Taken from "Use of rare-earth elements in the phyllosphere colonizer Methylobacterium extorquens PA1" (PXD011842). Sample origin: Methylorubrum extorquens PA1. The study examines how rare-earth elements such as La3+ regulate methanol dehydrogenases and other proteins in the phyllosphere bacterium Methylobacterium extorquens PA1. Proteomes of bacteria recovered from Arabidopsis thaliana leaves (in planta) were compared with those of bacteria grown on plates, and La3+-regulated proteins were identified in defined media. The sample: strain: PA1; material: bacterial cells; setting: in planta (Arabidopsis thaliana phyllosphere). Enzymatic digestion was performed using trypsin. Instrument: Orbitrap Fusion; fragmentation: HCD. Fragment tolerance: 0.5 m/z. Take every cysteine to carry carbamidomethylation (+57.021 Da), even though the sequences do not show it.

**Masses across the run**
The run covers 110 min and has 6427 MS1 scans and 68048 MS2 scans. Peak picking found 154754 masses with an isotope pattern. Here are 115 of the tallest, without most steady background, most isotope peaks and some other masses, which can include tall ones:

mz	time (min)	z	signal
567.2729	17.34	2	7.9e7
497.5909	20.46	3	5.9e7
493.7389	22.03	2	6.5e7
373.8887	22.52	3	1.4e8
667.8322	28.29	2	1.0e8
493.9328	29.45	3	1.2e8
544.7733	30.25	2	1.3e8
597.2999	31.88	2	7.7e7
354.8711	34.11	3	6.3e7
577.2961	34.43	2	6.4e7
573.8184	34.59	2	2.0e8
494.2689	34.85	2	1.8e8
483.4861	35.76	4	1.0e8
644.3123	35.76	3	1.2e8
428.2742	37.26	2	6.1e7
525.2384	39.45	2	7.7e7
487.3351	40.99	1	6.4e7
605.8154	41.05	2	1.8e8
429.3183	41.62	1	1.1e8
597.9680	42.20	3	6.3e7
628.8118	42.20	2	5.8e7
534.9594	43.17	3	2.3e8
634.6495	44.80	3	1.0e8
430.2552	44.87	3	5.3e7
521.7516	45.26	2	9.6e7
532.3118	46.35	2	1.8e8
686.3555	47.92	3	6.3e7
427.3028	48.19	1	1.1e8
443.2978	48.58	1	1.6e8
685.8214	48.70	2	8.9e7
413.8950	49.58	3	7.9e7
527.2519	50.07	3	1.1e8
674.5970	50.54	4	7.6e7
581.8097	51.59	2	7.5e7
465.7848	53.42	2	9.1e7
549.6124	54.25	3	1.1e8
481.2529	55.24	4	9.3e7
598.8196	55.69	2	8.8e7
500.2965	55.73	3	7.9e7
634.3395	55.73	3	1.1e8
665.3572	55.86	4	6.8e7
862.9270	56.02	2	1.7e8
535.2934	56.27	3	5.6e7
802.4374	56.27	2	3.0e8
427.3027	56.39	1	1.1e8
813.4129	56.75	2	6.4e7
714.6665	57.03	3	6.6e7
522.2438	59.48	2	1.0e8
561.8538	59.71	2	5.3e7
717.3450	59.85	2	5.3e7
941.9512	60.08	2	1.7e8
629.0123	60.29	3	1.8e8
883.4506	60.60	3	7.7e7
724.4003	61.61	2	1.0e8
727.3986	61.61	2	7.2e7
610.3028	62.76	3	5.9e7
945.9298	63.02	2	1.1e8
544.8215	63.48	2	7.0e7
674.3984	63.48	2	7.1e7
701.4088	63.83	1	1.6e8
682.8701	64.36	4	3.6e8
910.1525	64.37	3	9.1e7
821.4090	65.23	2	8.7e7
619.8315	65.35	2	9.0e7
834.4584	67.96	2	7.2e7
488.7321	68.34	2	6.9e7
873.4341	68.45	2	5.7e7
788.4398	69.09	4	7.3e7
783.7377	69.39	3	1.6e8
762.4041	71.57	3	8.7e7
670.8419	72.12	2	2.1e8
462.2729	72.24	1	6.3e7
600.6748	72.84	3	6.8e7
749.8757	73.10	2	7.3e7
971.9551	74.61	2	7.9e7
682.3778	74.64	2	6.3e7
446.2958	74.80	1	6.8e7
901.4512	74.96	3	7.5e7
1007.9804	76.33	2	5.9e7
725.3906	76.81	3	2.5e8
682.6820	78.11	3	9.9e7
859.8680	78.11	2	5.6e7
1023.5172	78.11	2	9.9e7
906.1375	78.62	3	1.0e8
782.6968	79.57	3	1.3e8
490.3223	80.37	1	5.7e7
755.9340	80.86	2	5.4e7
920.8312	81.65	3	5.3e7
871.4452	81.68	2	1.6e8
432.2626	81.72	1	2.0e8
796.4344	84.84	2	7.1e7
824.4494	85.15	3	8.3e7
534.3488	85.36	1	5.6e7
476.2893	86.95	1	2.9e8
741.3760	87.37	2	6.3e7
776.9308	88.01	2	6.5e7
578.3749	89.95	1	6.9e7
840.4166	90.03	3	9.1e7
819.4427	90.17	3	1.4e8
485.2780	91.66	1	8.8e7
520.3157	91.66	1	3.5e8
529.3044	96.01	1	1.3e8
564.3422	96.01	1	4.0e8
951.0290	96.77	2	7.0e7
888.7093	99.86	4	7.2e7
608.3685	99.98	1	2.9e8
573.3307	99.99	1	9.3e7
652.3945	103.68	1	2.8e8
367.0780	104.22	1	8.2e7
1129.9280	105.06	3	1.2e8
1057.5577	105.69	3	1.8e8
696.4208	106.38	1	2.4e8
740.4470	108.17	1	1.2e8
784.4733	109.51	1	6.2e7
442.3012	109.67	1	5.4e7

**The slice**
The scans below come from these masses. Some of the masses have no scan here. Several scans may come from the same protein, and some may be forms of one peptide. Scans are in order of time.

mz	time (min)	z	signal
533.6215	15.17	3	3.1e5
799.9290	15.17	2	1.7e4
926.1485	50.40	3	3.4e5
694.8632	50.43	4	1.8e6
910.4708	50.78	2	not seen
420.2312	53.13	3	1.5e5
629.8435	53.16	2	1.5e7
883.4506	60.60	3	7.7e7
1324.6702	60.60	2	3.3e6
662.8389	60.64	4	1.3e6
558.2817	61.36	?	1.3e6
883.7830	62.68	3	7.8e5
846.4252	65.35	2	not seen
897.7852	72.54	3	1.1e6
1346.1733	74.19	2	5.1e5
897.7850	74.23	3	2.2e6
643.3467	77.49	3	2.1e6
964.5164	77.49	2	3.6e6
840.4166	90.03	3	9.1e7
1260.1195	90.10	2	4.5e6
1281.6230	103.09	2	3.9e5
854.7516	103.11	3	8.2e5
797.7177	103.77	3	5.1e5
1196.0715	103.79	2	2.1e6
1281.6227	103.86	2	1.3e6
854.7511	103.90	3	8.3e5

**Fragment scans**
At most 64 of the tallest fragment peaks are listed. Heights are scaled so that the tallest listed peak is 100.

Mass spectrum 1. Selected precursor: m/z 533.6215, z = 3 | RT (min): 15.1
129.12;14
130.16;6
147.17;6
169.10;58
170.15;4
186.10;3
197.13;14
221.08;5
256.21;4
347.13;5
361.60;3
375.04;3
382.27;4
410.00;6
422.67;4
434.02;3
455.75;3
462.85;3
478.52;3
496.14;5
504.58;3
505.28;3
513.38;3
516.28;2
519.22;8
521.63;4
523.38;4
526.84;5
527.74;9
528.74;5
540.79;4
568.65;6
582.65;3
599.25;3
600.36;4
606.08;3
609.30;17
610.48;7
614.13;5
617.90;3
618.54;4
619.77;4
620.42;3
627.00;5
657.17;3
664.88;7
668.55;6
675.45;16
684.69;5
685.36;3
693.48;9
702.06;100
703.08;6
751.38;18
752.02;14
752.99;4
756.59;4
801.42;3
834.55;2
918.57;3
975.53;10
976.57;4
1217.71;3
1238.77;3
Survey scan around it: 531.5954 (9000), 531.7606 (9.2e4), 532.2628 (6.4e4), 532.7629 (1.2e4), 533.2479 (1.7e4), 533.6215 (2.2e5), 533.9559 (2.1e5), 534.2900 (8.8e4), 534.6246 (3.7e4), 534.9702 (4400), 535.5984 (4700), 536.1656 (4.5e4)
Matched peaks:
  147.17 y1
  519.22 y5
  675.45 y7
  918.57 y9
  975.53 y10
  1217.71 y13
  609.30 y13^2+
  702.06 y15^2+
  751.38 y16^2+
  197.13 b2
  382.27 b4
  540.79 b12^2+
  627.00 b14^2+
  129.12 y1-H2O
  169.10 a2
  527.74 p-H2O^3+
  976.57 y10 isotope
Candidates:
- PVGQGGKGNEGVTATVK - very strong, 99%
Protein: Phosphate-binding protein PstS (Mchl_5180, B7KV03, Methylorubrum extorquens)

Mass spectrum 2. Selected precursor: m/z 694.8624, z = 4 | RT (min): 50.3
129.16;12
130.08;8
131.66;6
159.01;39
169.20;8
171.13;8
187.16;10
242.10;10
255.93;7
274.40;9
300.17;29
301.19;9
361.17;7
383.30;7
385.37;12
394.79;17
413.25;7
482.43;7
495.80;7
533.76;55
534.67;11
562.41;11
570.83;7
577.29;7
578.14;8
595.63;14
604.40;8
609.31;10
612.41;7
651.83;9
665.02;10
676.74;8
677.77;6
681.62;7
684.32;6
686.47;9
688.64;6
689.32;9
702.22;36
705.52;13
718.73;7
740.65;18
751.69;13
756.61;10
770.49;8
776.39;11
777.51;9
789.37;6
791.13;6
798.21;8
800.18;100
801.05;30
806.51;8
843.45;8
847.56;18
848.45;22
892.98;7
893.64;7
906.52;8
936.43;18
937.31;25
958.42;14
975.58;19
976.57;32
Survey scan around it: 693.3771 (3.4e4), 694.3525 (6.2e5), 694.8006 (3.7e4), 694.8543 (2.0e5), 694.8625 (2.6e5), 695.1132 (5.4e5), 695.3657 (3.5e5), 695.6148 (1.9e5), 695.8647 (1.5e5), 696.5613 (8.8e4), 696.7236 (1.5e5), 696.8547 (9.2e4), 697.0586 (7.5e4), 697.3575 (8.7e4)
Compared with scan 1, the neutral mass is about 1177.58 Da heavier. Shared peaks include scan 1's y10, y15^2+ and y16^2+.
Matched peaks:
  975.58 y10
  702.22 y15^2+
  751.69 y16^2+
  800.18 y17^2+
  533.76 y17^3+
  936.43 y19^2+
  604.40 b6
  705.52 b7
  806.51 b8
  129.16 y1-H2O
  159.01 immonium W
Candidates:
- KEFGAATTVSWPVGQGGKGNEGVTATVK - strong, 90%
Protein: Phosphate-binding protein PstS (Mchl_5180, B7KV03, Methylorubrum extorquens)

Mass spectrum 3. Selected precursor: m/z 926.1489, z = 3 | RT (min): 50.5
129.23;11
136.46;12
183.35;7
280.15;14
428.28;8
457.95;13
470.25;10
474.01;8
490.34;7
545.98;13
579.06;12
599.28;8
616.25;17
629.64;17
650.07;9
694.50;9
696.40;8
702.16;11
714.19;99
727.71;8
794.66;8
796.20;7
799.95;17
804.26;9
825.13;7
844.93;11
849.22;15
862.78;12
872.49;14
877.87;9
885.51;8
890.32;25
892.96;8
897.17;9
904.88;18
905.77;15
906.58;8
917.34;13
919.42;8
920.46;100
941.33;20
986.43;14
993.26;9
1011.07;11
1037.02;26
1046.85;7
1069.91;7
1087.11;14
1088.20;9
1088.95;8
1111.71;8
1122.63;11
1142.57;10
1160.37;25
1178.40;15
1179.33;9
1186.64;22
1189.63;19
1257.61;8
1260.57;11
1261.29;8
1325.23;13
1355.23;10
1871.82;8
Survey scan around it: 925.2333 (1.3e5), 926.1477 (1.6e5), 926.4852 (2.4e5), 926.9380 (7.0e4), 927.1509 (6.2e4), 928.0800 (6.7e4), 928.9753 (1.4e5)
Matched peaks:
  804.26 y8
  702.16 y15^2+
  1871.82 y19
  986.43 y20^2+
  1037.02 y21^2+
  1087.11 y22^2+
  1122.63 y23^2+
  1186.64 y25^2+
  1260.57 y26^2+
  1178.40 b11
  1142.57 y12-H2O
  714.19 b22-H2O^3+
  799.95 y17^2+ or b16-H2O^2+
  1160.37 y12 or b11-H2O
  920.46 p-H2O^3+
  1179.33 b11 isotope
Candidates:
- KEFGAATTVSWPVGQGGKGNEGVTATVK - strong, 90%
Protein: Phosphate-binding protein PstS (Mchl_5180, B7KV03, Methylorubrum extorquens)

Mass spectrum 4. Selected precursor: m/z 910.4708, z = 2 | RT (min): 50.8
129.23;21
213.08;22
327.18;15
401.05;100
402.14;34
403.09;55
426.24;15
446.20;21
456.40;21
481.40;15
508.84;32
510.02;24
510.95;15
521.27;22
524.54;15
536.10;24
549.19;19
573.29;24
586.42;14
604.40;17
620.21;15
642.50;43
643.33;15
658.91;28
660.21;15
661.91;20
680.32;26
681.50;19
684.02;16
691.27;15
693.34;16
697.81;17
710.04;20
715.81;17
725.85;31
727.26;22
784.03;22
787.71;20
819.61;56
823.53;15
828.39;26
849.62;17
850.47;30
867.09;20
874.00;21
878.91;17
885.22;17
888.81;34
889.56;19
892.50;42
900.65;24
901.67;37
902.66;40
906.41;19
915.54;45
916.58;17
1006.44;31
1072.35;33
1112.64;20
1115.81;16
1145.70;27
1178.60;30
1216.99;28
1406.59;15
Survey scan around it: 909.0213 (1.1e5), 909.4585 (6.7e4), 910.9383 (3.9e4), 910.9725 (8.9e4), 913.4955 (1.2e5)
Matched peaks:
  446.20 y5
  642.50 y7
  828.39 y8
  915.54 y9
  1115.81 y11
  604.40 b6
  1178.60 b11
  129.23 y1-H2O
  586.42 b6-H2O
  901.67 p-H2O^2+
  643.33 y7 isotope
  916.58 y9 isotope
Candidates:
- KEFGAATTVSWPVGQGGK - strong, 90%
Protein: Phosphate-binding protein PstS (Mchl_5180, B7KV03, Methylorubrum extorquens)

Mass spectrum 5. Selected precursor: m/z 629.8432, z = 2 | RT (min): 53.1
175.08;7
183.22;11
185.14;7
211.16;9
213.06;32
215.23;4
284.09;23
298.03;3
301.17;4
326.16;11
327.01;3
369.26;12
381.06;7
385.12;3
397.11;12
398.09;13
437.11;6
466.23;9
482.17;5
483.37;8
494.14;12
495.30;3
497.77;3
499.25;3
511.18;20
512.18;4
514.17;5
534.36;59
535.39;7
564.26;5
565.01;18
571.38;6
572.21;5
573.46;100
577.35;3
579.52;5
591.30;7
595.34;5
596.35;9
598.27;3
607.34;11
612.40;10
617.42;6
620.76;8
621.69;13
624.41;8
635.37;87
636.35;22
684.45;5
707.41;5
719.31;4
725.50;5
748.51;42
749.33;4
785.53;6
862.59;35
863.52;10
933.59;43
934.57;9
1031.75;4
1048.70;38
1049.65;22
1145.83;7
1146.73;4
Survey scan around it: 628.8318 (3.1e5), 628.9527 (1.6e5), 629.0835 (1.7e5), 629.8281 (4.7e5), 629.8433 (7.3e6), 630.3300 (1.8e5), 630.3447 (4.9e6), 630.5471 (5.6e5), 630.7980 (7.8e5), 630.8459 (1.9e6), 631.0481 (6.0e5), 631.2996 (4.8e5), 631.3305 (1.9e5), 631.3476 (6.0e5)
Matched peaks:
  175.08 y1
  437.11 y3
  534.36 y4
  635.37 y5
  748.51 y6
  862.59 y7
  933.59 y8
  1048.70 y9
  1145.83 y10
  573.46 y10^2+
  211.16 b2
  326.16 b3
  397.11 b4
  511.18 b5
  624.41 b6
  725.50 b7
  617.42 y5-H2O
  494.14 b5-NH3
  607.34 b6-NH3
  707.41 b7-H2O
  183.22 a2
  369.26 a4
  483.37 a5
  596.35 a6
  620.76 p-H2O^2+
  495.30 b5-NH3 isotope
  512.18 b5 isotope
  535.39 y4 isotope
  636.35 y5 isotope
  749.33 y6 isotope
  863.52 y7 isotope
  934.57 y8 isotope
  1049.65 y9 isotope
  1146.73 y10 isotope
Candidates:
- LPDANITPVYR - very strong, 99%
Protein: Phosphate-binding protein PstS (Mchl_5180, B7KV03, Methylorubrum extorquens)

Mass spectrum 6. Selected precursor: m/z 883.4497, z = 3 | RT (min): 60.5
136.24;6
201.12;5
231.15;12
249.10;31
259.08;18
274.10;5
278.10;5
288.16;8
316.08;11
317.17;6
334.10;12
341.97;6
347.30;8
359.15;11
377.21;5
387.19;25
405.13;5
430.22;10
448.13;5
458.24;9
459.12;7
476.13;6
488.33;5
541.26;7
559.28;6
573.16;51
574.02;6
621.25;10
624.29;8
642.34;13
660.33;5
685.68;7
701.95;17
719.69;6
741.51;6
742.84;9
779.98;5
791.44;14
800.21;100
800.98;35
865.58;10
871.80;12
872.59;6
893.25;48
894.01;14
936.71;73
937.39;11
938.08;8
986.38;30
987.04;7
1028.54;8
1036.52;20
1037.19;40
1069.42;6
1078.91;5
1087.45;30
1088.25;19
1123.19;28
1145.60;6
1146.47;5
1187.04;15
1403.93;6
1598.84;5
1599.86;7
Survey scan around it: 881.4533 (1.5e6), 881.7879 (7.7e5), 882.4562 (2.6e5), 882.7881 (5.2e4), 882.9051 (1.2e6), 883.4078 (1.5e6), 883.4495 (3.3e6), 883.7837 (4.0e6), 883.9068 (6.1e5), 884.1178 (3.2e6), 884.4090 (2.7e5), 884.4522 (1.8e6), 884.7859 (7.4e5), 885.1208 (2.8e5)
Compared with scan 2, this peptide measures about 128.09 Da lighter. Recurring here: scan 2's y15^2+, y17^2+ and y19^2+. Moved by the same mass: that scan's b6 to 476.13 (b5 here).
Matched peaks:
  347.30 y3
  488.33 y10^2+
  701.95 y15^2+
  1598.84 y17
  800.21 y17^2+
  893.25 y18^2+
  936.71 y19^2+
  986.38 y20^2+
  1036.52 y21^2+
  1087.45 y22^2+
  1187.04 y25^2+
  334.10 b3
  405.13 b4
  476.13 b5
  259.08 b2-H2O
  316.08 b3-H2O
  387.19 b4-H2O
  458.24 b5-H2O
  559.28 b6-H2O
  660.33 b7-H2O
  249.10 a2
  377.21 a4
  448.13 a5
Candidates:
- EFGAATTVSWPVGQGGKGNEGVTATVK - very strong, 99%
Protein: Phosphate-binding protein PstS (Mchl_5180, B7KV03, Methylorubrum extorquens)

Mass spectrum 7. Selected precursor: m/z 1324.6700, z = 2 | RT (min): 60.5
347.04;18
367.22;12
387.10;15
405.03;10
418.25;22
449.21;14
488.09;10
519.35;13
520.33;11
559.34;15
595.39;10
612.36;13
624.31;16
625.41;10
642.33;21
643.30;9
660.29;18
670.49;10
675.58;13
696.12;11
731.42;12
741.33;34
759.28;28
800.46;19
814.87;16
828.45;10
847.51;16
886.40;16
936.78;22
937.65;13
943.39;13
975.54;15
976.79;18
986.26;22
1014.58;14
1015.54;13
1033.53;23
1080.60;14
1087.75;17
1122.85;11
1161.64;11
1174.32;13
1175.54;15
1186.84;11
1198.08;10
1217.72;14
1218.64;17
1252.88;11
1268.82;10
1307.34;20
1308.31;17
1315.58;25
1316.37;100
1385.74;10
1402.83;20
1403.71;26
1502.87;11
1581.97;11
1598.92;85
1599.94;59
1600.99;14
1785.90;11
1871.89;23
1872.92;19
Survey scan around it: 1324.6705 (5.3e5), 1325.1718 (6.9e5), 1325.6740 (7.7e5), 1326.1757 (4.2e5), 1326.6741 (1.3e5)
The same neutral mass as scan 6, at another charge and at about the same time. The peaks in common include scan 6's b4, y3, y17, y19^2+, y20^2+ and y25^2+.
Matched peaks:
  347.04 y3
  418.25 y4
  519.35 y5
  675.58 y7
  975.54 y10
  1217.72 y13
  1402.83 y15
  1598.92 y17
  1871.89 y19
  936.78 y19^2+
  986.26 y20^2+
  1122.85 y23^2+
  1186.84 y25^2+
  405.03 b4
  1385.74 y15-NH3
  387.10 b4-H2O
  559.34 b6-H2O
  660.29 b7-H2O
  759.28 b8-H2O
  1218.64 a12
  1315.58 p-H2O^2+
  1599.94 y17 isotope
  1872.92 y19 isotope
Candidates:
- EFGAATTVSWPVGQGGKGNEGVTATVK - very strong, 99%
Protein: Phosphate-binding protein PstS (Mchl_5180, B7KV03, Methylorubrum extorquens)

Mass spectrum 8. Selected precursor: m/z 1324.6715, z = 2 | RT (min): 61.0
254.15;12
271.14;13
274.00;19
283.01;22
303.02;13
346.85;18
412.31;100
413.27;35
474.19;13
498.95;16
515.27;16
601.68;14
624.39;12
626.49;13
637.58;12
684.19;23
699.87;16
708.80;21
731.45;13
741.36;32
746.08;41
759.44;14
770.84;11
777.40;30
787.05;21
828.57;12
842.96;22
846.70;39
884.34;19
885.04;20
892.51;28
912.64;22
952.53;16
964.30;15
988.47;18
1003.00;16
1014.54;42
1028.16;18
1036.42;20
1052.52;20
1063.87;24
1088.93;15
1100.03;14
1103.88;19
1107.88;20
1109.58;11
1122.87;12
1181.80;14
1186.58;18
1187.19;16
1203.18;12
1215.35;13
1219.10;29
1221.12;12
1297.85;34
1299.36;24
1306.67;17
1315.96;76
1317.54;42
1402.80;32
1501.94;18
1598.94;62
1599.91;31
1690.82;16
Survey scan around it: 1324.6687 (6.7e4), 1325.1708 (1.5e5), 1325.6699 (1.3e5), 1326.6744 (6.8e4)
Same precursor as scan 7 and at about the same time. Shared peaks include scan 7's y15, y17, y23^2+ and y25^2+.
Matched peaks:
  1103.88 y11
  1402.80 y15
  1501.94 y16
  1598.94 y17
  1122.87 y23^2+
  1186.58 y25^2+
  777.40 b8
  759.44 b8-H2O
  1315.96 p-H2O^2+
  1599.91 y17 isotope
Candidates:
- EFGAATTVSWPVGQGGKGNEGVTATVK - strong, 90%
Protein: Phosphate-binding protein PstS (Mchl_5180, B7KV03, Methylorubrum extorquens)

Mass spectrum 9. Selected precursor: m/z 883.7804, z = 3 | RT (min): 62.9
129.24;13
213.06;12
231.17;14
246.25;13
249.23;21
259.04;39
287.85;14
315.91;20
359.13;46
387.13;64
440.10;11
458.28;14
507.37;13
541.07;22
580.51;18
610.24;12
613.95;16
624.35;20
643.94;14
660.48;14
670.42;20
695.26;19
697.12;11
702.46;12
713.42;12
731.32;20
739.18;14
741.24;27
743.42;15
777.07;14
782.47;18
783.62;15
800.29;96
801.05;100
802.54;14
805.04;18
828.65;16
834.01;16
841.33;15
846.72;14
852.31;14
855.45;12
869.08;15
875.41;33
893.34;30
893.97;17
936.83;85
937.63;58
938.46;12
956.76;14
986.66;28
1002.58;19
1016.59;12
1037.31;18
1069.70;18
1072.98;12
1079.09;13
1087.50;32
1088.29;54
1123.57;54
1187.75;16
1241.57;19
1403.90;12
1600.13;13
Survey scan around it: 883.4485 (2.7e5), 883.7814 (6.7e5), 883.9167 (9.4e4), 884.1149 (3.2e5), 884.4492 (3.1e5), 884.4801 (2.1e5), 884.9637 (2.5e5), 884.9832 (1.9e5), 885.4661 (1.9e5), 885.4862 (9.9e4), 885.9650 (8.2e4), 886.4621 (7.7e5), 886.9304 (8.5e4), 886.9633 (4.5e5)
Compared with scan 6, the neutral mass is about 0.99 Da heavier. Recurring here: that scan's y17^2+, y18^2+, y19^2+, y20^2+ and y22^2+.
Matched peaks:
  246.25 y2
  610.24 y13^2+
  1403.90 y15
  702.46 y15^2+
  800.29 y17^2+
  893.34 y18^2+
  936.83 y19^2+
  986.66 y20^2+
  1037.31 y21^2+
  1087.50 y22^2+
  1123.57 y23^2+
  1016.59 b21^2+
  259.04 b2-H2O
  387.13 b4-H2O
  458.28 b5-H2O
  828.65 b17-H2O^2+
  249.23 a2
Candidates:
- EFGAATTVSWPVGQGGKGN(+0.98)EGVTATVK - weak, 60%
- EFGAATTVSWPVGQ(+0.98)GGKGNEGVTATVK - very weak, 10%
The doubt is over which residue is modified.
Protein: Phosphate-binding protein PstS (Mchl_5180, B7KV03, Methylorubrum extorquens), if the peptide is right

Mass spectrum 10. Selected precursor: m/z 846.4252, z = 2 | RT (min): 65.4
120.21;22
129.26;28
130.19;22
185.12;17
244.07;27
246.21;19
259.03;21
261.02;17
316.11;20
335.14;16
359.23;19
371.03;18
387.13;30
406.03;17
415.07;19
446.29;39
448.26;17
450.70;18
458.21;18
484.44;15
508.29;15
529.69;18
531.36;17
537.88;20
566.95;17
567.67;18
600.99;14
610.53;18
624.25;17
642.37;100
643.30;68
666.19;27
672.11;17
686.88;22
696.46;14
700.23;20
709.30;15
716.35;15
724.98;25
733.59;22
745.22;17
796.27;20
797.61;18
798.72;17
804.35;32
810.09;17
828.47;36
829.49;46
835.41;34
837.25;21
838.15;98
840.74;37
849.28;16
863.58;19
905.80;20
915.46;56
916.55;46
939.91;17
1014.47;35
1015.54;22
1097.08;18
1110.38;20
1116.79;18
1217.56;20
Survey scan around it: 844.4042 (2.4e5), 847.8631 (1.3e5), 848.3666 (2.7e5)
Compared with scan 4, the neutral mass is about 128.09 Da lighter. The peaks in common include that scan's y5, y7, y8 and y9.
Matched peaks:
  261.02 y3
  446.29 y5
  642.37 y7
  828.47 y8
  915.46 y9
  1014.47 y10
  259.03 b2-H2O
  316.11 b3-H2O
  387.13 b4-H2O
  458.21 b5-H2O
  448.26 a5
  120.21 immonium F
  1015.54 y10 isotope
Candidates:
- EFGAATTVSWPVGQGGK - strong, 90%
Protein: Phosphate-binding protein PstS (Mchl_5180, B7KV03, Methylorubrum extorquens)

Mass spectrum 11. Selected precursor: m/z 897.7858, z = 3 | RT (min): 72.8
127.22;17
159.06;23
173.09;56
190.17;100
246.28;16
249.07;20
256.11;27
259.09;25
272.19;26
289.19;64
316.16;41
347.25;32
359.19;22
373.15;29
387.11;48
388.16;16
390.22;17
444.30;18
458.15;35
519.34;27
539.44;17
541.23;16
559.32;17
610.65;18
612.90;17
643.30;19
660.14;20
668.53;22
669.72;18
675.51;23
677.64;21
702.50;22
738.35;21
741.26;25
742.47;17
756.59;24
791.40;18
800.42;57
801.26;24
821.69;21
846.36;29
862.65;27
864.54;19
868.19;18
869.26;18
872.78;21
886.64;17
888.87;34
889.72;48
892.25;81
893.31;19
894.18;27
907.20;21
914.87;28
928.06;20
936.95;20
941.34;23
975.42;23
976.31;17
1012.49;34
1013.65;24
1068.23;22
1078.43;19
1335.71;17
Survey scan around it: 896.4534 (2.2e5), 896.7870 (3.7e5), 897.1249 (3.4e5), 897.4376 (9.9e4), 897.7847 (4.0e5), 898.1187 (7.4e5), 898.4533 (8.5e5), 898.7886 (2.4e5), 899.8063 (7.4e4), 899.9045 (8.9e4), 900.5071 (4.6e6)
Matched peaks:
  246.28 y2
  347.25 y3
  519.34 y5
  675.51 y7
  975.42 y10
  821.69 y17^2+
  914.87 y18^2+
  289.19 b6^2+
  864.54 b9
  259.09 b2-H2O
  316.16 b3-H2O
  387.11 b4-H2O
  559.32 b6-H2O
  846.36 b9-H2O
  643.30 b13-H2O^2+
  249.07 a2
  159.06 immonium W
  388.16 b4-H2O isotope
  976.31 y10 isotope
Candidates:
- EFGAATTVSWPVGQGGK(+43.01)GNEGVTATVK - very weak, 35%
Protein: Phosphate-binding protein PstS (Mchl_5180, B7KV03, Methylorubrum extorquens), if the peptide is right

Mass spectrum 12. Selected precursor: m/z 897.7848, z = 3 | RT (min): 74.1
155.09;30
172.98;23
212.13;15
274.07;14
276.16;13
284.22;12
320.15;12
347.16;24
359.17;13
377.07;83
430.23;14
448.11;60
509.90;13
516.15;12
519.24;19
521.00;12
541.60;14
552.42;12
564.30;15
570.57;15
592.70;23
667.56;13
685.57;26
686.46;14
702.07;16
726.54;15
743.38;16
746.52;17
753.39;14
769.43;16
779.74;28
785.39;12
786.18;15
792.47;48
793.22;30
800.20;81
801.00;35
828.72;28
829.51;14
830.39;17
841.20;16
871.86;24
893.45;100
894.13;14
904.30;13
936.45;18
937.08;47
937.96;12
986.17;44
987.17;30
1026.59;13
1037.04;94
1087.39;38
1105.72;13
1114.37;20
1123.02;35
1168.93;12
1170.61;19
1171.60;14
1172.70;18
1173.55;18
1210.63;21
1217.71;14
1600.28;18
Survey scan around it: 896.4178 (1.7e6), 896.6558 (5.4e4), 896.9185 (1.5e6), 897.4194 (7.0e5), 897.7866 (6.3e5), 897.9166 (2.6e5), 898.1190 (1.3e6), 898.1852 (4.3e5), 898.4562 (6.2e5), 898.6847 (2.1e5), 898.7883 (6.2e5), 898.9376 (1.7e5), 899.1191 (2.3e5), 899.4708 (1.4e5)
Compared with scan 6, the neutral mass is about 43.01 Da heavier. Shared peaks include that scan's y3, y15^2+, y17^2+, y18^2+, y19^2+ and y20^2+. Shifted by that mass: that scan's b3 to 377.07, b4 to 448.11.
Matched peaks:
  347.16 y3
  519.24 y5
  552.42 y11^2+
  1217.71 y13
  702.07 y15^2+
  800.20 y17^2+
  893.45 y18^2+
  936.45 y19^2+
  986.17 y20^2+
  1123.02 y23^2+
  172.98 b1
  320.15 b2
  377.07 b3
  448.11 b4
  359.17 b3-H2O
  1087.39 y22^2+ or b22^2+
Candidates:
- (+43.01)-EFGAATTVSWPVGQGGKGNEGVTATVK - strong, 90%
Protein: Phosphate-binding protein PstS (Mchl_5180, B7KV03, Methylorubrum extorquens)

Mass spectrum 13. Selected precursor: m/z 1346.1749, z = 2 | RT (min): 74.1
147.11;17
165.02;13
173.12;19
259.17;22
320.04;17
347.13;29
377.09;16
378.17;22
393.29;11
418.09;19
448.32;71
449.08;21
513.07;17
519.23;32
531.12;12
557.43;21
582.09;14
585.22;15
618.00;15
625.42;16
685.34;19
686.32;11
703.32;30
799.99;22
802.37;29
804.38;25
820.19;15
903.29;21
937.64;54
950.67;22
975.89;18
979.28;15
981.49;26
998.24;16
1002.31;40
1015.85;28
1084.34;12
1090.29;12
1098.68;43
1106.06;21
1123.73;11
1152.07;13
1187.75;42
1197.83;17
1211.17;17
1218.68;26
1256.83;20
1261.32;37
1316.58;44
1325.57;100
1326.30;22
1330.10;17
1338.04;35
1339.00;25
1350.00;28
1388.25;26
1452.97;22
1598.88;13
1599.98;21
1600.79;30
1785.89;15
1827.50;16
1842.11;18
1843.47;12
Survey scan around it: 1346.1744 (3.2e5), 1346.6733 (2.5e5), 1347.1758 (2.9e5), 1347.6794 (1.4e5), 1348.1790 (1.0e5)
The same neutral mass as scan 12, at another charge and at about the same time. Recurring here: scan 12's b1, b2, b3, b4, y3, y5 and y17^2+.
Matched peaks:
  147.11 y1
  347.13 y3
  418.09 y4
  519.23 y5
  804.38 y8
  1598.88 y17
  799.99 y17^2+
  173.12 b1
  320.04 b2
  377.09 b3
  448.32 b4
  820.19 b8
  703.32 b7-H2O
  802.37 b8-H2O
  1338.04 p-NH3^2+
Candidates:
- (+43.01)-EFGAATTVSWPVGQGGKGNEGVTATVK - strong, 90%
Protein: Phosphate-binding protein PstS (Mchl_5180, B7KV03, Methylorubrum extorquens)

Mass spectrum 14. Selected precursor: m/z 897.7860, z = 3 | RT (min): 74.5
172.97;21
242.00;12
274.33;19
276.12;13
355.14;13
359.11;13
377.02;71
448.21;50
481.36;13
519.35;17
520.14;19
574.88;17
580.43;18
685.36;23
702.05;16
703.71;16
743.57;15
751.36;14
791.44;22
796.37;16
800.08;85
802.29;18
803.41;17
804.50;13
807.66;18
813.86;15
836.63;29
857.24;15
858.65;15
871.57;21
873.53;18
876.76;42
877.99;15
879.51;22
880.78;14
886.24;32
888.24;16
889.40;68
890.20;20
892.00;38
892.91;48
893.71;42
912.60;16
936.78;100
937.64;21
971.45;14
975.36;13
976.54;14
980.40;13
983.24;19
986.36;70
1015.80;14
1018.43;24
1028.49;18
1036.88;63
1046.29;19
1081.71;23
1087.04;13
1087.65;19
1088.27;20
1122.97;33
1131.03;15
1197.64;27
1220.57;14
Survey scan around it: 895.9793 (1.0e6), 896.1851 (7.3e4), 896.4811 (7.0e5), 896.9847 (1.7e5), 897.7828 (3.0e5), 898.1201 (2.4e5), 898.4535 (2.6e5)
Same neutral mass as scan 13, at another charge and at about the same time. Recurring here: scan 13's b1, b3, b4 and y17^2+.
Matched peaks:
  975.36 y10
  702.05 y15^2+
  751.36 y16^2+
  800.08 y17^2+
  892.91 y18^2+
  936.78 y19^2+
  986.36 y20^2+
  1036.88 y21^2+
  1122.97 y23^2+
  172.97 b1
  377.02 b3
  448.21 b4
  359.11 b3-H2O
  802.29 b8-H2O
  889.40 b9-H2O
  519.35 y5 or b5
  1087.04 y22^2+ or b22^2+
  892.00 p-H2O^3+
Candidates:
- (+43.01)-EFGAATTVSWPVGQGGKGNEGVTATVK - strong, 90%
Protein: Phosphate-binding protein PstS (Mchl_5180, B7KV03, Methylorubrum extorquens)

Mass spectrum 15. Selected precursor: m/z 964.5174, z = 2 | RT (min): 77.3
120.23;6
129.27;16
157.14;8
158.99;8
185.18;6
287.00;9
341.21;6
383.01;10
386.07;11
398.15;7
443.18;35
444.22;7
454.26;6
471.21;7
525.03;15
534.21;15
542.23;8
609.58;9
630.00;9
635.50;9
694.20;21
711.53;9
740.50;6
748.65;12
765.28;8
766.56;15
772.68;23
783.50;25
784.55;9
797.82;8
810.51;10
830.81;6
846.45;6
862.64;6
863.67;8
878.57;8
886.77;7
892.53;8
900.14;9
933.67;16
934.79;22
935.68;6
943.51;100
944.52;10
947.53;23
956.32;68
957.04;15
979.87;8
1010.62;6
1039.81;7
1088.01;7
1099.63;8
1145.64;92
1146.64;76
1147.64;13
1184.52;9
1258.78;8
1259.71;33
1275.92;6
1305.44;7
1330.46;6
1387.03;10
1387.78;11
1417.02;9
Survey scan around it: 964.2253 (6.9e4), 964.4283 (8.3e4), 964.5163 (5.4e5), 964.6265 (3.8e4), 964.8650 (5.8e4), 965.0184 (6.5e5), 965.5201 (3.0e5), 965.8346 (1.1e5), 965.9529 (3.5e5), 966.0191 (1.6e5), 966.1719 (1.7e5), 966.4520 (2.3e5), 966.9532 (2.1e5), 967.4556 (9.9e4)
Compared with scan 5, the neutral mass is about 669.35 Da heavier. Shared peaks include scan 5's y4, y5, y6, y8 and y10.
Matched peaks:
  534.21 y4
  635.50 y5
  748.65 y6
  933.67 y8
  1145.64 y10
  1258.78 y11
  630.00 y11^2+
  1387.03 y12
  694.20 y12^2+
  886.77 y16^2+
  157.14 b1
  386.07 b3
  443.18 b4
  542.23 b5
  783.50 b7
  765.28 b7-H2O
  766.56 b7-NH3
  863.67 b8-NH3
  129.27 a1
  444.22 b4 isotope
  784.55 b7 isotope
  1146.64 y10 isotope
Candidates:
- (+43.01)-LNDGVKLPDANITPVYR - strong, 90%
Protein: Phosphate-binding protein PstS (Mchl_5180, B7KV03, Methylorubrum extorquens)

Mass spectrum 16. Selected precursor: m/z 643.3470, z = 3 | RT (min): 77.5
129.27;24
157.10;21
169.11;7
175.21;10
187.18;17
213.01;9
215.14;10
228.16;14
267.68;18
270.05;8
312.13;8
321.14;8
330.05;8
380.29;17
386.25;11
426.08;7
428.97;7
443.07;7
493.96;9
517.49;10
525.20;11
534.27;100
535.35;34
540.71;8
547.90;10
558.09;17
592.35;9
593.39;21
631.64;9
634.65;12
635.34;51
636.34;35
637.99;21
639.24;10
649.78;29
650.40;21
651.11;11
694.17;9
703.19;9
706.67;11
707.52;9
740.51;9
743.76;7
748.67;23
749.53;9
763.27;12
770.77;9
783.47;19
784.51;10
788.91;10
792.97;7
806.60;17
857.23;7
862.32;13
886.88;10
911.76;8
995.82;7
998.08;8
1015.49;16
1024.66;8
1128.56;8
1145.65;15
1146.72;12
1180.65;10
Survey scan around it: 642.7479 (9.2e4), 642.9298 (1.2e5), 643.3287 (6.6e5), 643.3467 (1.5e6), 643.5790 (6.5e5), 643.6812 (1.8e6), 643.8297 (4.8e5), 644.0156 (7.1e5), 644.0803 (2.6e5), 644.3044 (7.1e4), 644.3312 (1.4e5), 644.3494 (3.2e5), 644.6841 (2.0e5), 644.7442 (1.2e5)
The same neutral mass as scan 15, in a different charge state and at about the same time. The peaks in common include scan 15's b1, b3, b4, b7, y4, y5, y10 and y12^2+.
Matched peaks:
  175.21 y1
  534.27 y4
  267.68 y4^2+
  635.34 y5
  1145.65 y10
  694.17 y12^2+
  743.76 y13^2+
  157.10 b1
  386.25 b3
  443.07 b4
  783.47 b7
  1180.65 b11
  321.14 y2-NH3
  1128.56 y10-NH3
  426.08 b4-NH3
  535.35 y4 isotope
  784.51 b7 isotope
  1146.72 y10 isotope
Candidates:
- (+43.01)-LNDGVKLPDANITPVYR - strong, 85%
Protein: Phosphate-binding protein PstS (Mchl_5180, B7KV03, Methylorubrum extorquens)

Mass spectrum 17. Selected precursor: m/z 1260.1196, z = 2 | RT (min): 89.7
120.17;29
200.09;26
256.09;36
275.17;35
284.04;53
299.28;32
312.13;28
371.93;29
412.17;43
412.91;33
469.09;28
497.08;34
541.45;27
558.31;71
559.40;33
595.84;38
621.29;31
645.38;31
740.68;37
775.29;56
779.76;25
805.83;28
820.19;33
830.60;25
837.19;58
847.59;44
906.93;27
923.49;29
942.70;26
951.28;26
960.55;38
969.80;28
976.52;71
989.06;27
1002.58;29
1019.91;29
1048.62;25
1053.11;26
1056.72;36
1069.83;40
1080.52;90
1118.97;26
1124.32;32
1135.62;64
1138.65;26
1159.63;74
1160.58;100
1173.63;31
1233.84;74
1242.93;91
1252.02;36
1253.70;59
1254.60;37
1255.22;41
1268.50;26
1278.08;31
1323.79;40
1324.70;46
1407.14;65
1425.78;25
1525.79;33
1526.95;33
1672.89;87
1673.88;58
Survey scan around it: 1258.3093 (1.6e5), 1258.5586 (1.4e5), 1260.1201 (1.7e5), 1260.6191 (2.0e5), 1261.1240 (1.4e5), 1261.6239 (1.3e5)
Matched peaks:
  275.17 y2
  558.31 y4
  960.55 y8
  1160.58 y10
  1323.79 y11
  1525.79 y13
  1672.89 y14
  837.19 y14^2+
  847.59 b9
  541.45 y4-NH3
  256.09 b3-H2O
  830.60 b9-NH3
  976.52 b10-H2O
  120.17 immonium F
  559.40 y4 isotope
  1526.95 y13 isotope
  1673.88 y14 isotope
Candidates:
- SDASGTTNIFTTYLSSVSEPWKK - strong, 90%
Protein: Phosphate-binding protein PstS (Mchl_5180, B7KV03, Methylorubrum extorquens)

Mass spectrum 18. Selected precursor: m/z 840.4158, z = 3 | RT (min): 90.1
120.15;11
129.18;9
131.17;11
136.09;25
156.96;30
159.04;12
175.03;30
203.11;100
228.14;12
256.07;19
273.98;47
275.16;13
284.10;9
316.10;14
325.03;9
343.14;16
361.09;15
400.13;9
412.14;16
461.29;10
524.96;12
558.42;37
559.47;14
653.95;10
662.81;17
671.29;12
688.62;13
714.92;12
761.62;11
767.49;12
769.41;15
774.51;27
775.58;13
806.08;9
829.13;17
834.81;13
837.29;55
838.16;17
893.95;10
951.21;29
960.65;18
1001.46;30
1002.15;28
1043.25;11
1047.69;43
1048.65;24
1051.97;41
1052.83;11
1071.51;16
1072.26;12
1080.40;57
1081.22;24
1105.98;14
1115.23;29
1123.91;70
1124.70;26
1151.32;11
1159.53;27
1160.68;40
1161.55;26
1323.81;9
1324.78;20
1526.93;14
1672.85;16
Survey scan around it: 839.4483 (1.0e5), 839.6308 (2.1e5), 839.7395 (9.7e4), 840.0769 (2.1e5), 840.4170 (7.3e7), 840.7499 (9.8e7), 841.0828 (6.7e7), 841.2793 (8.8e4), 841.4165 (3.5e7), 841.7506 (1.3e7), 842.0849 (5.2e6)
The same neutral mass as scan 17, in a different charge state and at about the same time. Recurring here: scan 17's y4, y8, y10, y11, y14 and y14^2+.
Matched peaks:
  461.29 y3
  558.42 y4
  774.51 y6
  960.65 y8
  1047.69 y9
  1160.68 y10
  1323.81 y11
  662.81 y11^2+
  1672.85 y14
  837.29 y14^2+
  893.95 y15^2+
  1001.46 y17^2+
  1051.97 y18^2+
  1080.40 y19^2+
  1123.91 y20^2+
  1159.53 y21^2+
  203.11 b2
  273.98 b3
  361.09 b4
  129.18 y1-H2O
  256.07 b3-H2O
  343.14 b4-H2O
  400.13 b5-H2O
  175.03 a2
  834.81 p-H2O^3+
  120.15 immonium F
  136.09 immonium Y
  159.04 immonium W
  559.47 y4 isotope
  775.58 y6 isotope
  1048.65 y9 isotope
  1161.55 y10 isotope
Candidates:
- SDASGTTNIFTTYLSSVSEPWKK - very strong, 99%
Protein: Phosphate-binding protein PstS (Mchl_5180, B7KV03, Methylorubrum extorquens)

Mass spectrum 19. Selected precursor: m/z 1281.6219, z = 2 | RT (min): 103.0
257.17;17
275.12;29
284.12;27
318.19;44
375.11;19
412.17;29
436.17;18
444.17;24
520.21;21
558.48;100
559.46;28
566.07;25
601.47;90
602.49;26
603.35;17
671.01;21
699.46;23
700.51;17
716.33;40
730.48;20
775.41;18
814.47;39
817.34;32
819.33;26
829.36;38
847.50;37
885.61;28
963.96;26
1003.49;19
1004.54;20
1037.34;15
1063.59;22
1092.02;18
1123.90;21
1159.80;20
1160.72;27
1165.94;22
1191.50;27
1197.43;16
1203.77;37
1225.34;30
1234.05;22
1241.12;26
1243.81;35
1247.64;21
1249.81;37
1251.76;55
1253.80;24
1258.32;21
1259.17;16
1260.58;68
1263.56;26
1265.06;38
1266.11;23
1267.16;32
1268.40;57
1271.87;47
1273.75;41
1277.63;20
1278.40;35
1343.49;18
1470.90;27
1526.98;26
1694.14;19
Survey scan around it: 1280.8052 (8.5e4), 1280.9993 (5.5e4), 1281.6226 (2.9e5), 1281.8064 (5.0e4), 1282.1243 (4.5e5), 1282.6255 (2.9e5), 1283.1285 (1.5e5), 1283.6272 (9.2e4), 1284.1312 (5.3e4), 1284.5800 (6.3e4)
Matched peaks:
  318.19 y2
  601.47 y4
  730.48 y5
  817.34 y6
  1003.49 y8
  1203.77 y10
  847.50 b9
  257.17 b3-NH3
  716.33 b8-H2O
  602.49 y4 isotope
Candidates:
- SDASGTTNIFTTYLSSVSEPWKK(+43.01) - very weak, 30%
- SDASGTTNIFTTYLSSVSEPWK(+43.01)K - very weak, 10%
The doubt is over which residue is modified.
Protein: Phosphate-binding protein PstS (Mchl_5180, B7KV03, Methylorubrum extorquens), if the peptide is right

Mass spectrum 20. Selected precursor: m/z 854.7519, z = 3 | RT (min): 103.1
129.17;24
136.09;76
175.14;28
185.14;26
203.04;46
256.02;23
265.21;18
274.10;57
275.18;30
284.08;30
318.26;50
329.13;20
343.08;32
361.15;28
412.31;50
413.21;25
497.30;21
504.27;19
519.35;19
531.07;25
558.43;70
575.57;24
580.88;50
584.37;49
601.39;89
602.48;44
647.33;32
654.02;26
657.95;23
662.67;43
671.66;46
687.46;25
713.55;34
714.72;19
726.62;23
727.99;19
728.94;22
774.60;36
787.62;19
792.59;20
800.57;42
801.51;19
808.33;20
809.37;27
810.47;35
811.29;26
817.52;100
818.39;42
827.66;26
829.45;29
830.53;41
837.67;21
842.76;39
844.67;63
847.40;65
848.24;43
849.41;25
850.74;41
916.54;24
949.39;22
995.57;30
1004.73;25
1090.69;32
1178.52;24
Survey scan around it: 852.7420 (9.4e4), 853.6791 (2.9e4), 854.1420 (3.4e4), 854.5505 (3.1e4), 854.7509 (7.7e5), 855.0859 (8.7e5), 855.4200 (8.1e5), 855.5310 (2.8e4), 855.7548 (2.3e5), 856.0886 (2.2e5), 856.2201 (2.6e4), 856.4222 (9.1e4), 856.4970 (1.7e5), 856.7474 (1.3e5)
Against scan 18, the neutral mass is about 43.01 Da heavier. Recurring here: that scan's b2, b3 and b4. Moved by the same mass: that scan's y3 to 504.27, y4 to 601.39, y6 to 817.52, y9 to 1090.69.
Matched peaks:
  318.26 y2
  504.27 y3
  601.39 y4
  817.52 y6
  916.54 y7
  1090.69 y9
  787.62 y21^3+
  203.04 b2
  274.10 b3
  361.15 b4
  519.35 b6
  847.40 b9
  129.17 y1-H2O
  185.14 b2-H2O
  829.45 b9-H2O
  1178.52 b12-H2O
  727.99 b14-H2O^2+
  175.14 a2
  136.09 immonium Y
  602.48 y4 isotope
  818.39 y6 isotope
  848.24 b9 isotope
Candidates:
- SDASGTTNIFTTYLSSVSEPWK(+43.01)K - strong, 90%
Protein: Phosphate-binding protein PstS (Mchl_5180, B7KV03, Methylorubrum extorquens)

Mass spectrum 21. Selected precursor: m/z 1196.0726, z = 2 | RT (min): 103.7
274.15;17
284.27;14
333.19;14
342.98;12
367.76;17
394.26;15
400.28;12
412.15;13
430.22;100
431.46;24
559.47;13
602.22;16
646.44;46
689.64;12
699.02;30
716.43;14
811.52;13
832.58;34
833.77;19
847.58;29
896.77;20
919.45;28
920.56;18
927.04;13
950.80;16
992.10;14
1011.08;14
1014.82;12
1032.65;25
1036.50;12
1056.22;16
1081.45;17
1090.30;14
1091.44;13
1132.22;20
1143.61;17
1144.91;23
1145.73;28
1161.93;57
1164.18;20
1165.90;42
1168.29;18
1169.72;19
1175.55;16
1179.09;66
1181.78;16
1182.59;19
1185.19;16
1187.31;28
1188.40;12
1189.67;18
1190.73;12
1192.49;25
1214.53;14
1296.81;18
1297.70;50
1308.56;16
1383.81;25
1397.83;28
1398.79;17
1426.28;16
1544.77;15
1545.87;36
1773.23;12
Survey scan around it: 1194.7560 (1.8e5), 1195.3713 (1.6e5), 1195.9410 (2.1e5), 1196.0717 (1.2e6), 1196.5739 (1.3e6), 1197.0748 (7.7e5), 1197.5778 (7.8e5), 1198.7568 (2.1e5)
Compared with scan 17, this peptide measures about 128.09 Da lighter. Shared peaks include scan 17's b9. Shifted by that mass: scan 17's y4 to 430.22 (y3 here), y8 to 832.58 (y7 here), y10 to 1032.65 (y9 here), y13 to 1397.83 (y12 here), y14 to 1544.77 (y13 here).
Matched peaks:
  430.22 y3
  559.47 y4
  646.44 y5
  832.58 y7
  919.45 y8
  1032.65 y9
  1296.81 y11
  1397.83 y12
  1544.77 y13
  274.15 b3
  847.58 b9
  400.28 b5-H2O
  602.22 b7-H2O
  716.43 b8-H2O
  333.19 y2 or a4
  1187.31 p-H2O^2+
  833.77 y7 isotope
  920.56 y8 isotope
  1398.79 y12 isotope
Candidates:
- SDASGTTNIFTTYLSSVSEPWK - very strong, 99%
Protein: Phosphate-binding protein PstS (Mchl_5180, B7KV03, Methylorubrum extorquens)

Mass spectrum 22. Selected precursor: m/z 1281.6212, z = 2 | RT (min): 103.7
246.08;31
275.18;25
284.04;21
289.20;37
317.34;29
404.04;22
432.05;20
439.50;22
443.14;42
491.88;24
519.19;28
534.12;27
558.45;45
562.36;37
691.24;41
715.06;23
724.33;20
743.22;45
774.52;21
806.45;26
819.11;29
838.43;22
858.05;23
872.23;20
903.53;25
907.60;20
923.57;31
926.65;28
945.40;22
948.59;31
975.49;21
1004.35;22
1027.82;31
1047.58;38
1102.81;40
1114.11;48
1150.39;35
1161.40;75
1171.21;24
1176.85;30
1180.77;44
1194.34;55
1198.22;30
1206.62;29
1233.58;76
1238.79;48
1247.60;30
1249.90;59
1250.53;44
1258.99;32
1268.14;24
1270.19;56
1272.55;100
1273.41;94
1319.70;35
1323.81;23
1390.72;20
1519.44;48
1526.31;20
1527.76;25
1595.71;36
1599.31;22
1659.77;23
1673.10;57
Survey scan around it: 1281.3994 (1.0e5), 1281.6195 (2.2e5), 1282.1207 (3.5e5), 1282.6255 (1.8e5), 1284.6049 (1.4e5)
Matched peaks:
  275.18 y2
  558.45 y4
  774.52 y6
  1047.58 y9
  1323.81 y11
  1673.10 y14
  246.08 b2
  317.34 b3
  404.04 b4
  562.36 b6
  289.20 a3
  1272.55 p-H2O^2+
Candidates:
- (+43.01)-SDASGTTNIFTTYLSSVSEPWKK - very weak, 30%
Protein: Phosphate-binding protein PstS (Mchl_5180, B7KV03, Methylorubrum extorquens), if the peptide is right

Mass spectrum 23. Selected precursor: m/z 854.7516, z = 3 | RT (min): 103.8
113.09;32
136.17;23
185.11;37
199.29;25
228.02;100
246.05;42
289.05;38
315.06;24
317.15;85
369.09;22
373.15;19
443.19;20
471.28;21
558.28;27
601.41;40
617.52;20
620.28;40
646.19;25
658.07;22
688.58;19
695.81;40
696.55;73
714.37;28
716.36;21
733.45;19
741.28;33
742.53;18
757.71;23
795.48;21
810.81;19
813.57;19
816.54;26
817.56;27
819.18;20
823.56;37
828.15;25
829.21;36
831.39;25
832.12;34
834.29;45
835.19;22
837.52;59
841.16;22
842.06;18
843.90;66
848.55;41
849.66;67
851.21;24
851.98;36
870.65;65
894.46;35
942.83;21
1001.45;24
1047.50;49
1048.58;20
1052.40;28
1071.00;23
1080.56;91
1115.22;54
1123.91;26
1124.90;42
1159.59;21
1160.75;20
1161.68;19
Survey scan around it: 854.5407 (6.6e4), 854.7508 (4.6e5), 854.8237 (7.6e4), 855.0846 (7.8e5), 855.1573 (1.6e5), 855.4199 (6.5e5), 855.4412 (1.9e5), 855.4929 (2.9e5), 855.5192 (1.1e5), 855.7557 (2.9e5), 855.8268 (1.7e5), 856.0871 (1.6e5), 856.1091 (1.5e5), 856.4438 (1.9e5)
Matched peaks:
  558.28 y4
  1047.50 y9
  1001.45 y17^2+
  1123.91 y20^2+
  1159.59 y21^2+
  246.05 b2
  317.15 b3
  620.28 b12^2+
  228.02 b2-H2O
  289.05 a3
  443.19 b5-H2O or y3-H2O
  136.17 immonium Y
  1048.58 y9 isotope
Candidates:
- (+43.01)-SDASGTTNIFTTYLSSVSEPWKK - weak, 40%
Protein: Phosphate-binding protein PstS (Mchl_5180, B7KV03, Methylorubrum extorquens), if the peptide is right

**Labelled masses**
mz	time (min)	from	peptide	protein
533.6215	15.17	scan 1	PVGQGGKGNEGVTATVK	Phosphate-binding protein PstS (B7KV03)
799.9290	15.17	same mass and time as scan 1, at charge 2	PVGQGGKGNEGVTATVK	Phosphate-binding protein PstS (B7KV03)
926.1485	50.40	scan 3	KEFGAATTVSWPVGQGGKGNEGVTATVK	Phosphate-binding protein PstS (B7KV03)
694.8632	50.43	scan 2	KEFGAATTVSWPVGQGGKGNEGVTATVK	Phosphate-binding protein PstS (B7KV03)
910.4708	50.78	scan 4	KEFGAATTVSWPVGQGGK	Phosphate-binding protein PstS (B7KV03)
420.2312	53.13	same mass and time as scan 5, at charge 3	LPDANITPVYR	Phosphate-binding protein PstS (B7KV03)
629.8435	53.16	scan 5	LPDANITPVYR	Phosphate-binding protein PstS (B7KV03)
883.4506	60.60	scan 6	EFGAATTVSWPVGQGGKGNEGVTATVK	Phosphate-binding protein PstS (B7KV03)
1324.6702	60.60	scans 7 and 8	EFGAATTVSWPVGQGGKGNEGVTATVK	Phosphate-binding protein PstS (B7KV03)
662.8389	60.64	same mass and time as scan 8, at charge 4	EFGAATTVSWPVGQGGKGNEGVTATVK	Phosphate-binding protein PstS (B7KV03)
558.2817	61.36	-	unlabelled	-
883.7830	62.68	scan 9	EFGAATTVSWPVGQGGKGN(+0.98)EGVTATVK (uncertain)	Phosphate-binding protein PstS (B7KV03), if the peptide is right
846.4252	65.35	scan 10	EFGAATTVSWPVGQGGK	Phosphate-binding protein PstS (B7KV03)
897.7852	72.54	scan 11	EFGAATTVSWPVGQGGK(+43.01)GNEGVTATVK (only a guess)	Phosphate-binding protein PstS (B7KV03), if the peptide is right
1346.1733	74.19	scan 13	(+43.01)-EFGAATTVSWPVGQGGKGNEGVTATVK	Phosphate-binding protein PstS (B7KV03)
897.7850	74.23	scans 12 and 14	(+43.01)-EFGAATTVSWPVGQGGKGNEGVTATVK	Phosphate-binding protein PstS (B7KV03)
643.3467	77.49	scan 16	(+43.01)-LNDGVKLPDANITPVYR	Phosphate-binding protein PstS (B7KV03)
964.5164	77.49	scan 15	(+43.01)-LNDGVKLPDANITPVYR	Phosphate-binding protein PstS (B7KV03)
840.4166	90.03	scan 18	SDASGTTNIFTTYLSSVSEPWKK	Phosphate-binding protein PstS (B7KV03)
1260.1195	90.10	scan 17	SDASGTTNIFTTYLSSVSEPWKK	Phosphate-binding protein PstS (B7KV03)
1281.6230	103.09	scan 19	SDASGTTNIFTTYLSSVSEPWKK(+43.01) (only a guess)	Phosphate-binding protein PstS (B7KV03), if the peptide is right
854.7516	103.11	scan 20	SDASGTTNIFTTYLSSVSEPWK(+43.01)K	Phosphate-binding protein PstS (B7KV03)
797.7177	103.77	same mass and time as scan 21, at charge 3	SDASGTTNIFTTYLSSVSEPWK	Phosphate-binding protein PstS (B7KV03)
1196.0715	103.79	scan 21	SDASGTTNIFTTYLSSVSEPWK	Phosphate-binding protein PstS (B7KV03)
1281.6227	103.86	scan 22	(+43.01)-SDASGTTNIFTTYLSSVSEPWKK (only a guess)	Phosphate-binding protein PstS (B7KV03), if the peptide is right
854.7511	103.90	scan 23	(+43.01)-SDASGTTNIFTTYLSSVSEPWKK (only a guess)	Phosphate-binding protein PstS (B7KV03), if the peptide is right

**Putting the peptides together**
- Scans 1, 2, 3, 4, 5, 6, 7, 8, 10, 12, 13, 14, 15, 16, 17, 18, 20 and 21: 9 peptides of Phosphate-binding protein PstS (Mchl_5180, B7KV03, Methylorubrum extorquens). These scans cover residues 141-207 of its 346 residues. Scans 9, 11, 19, 22 and 23 may belong here too.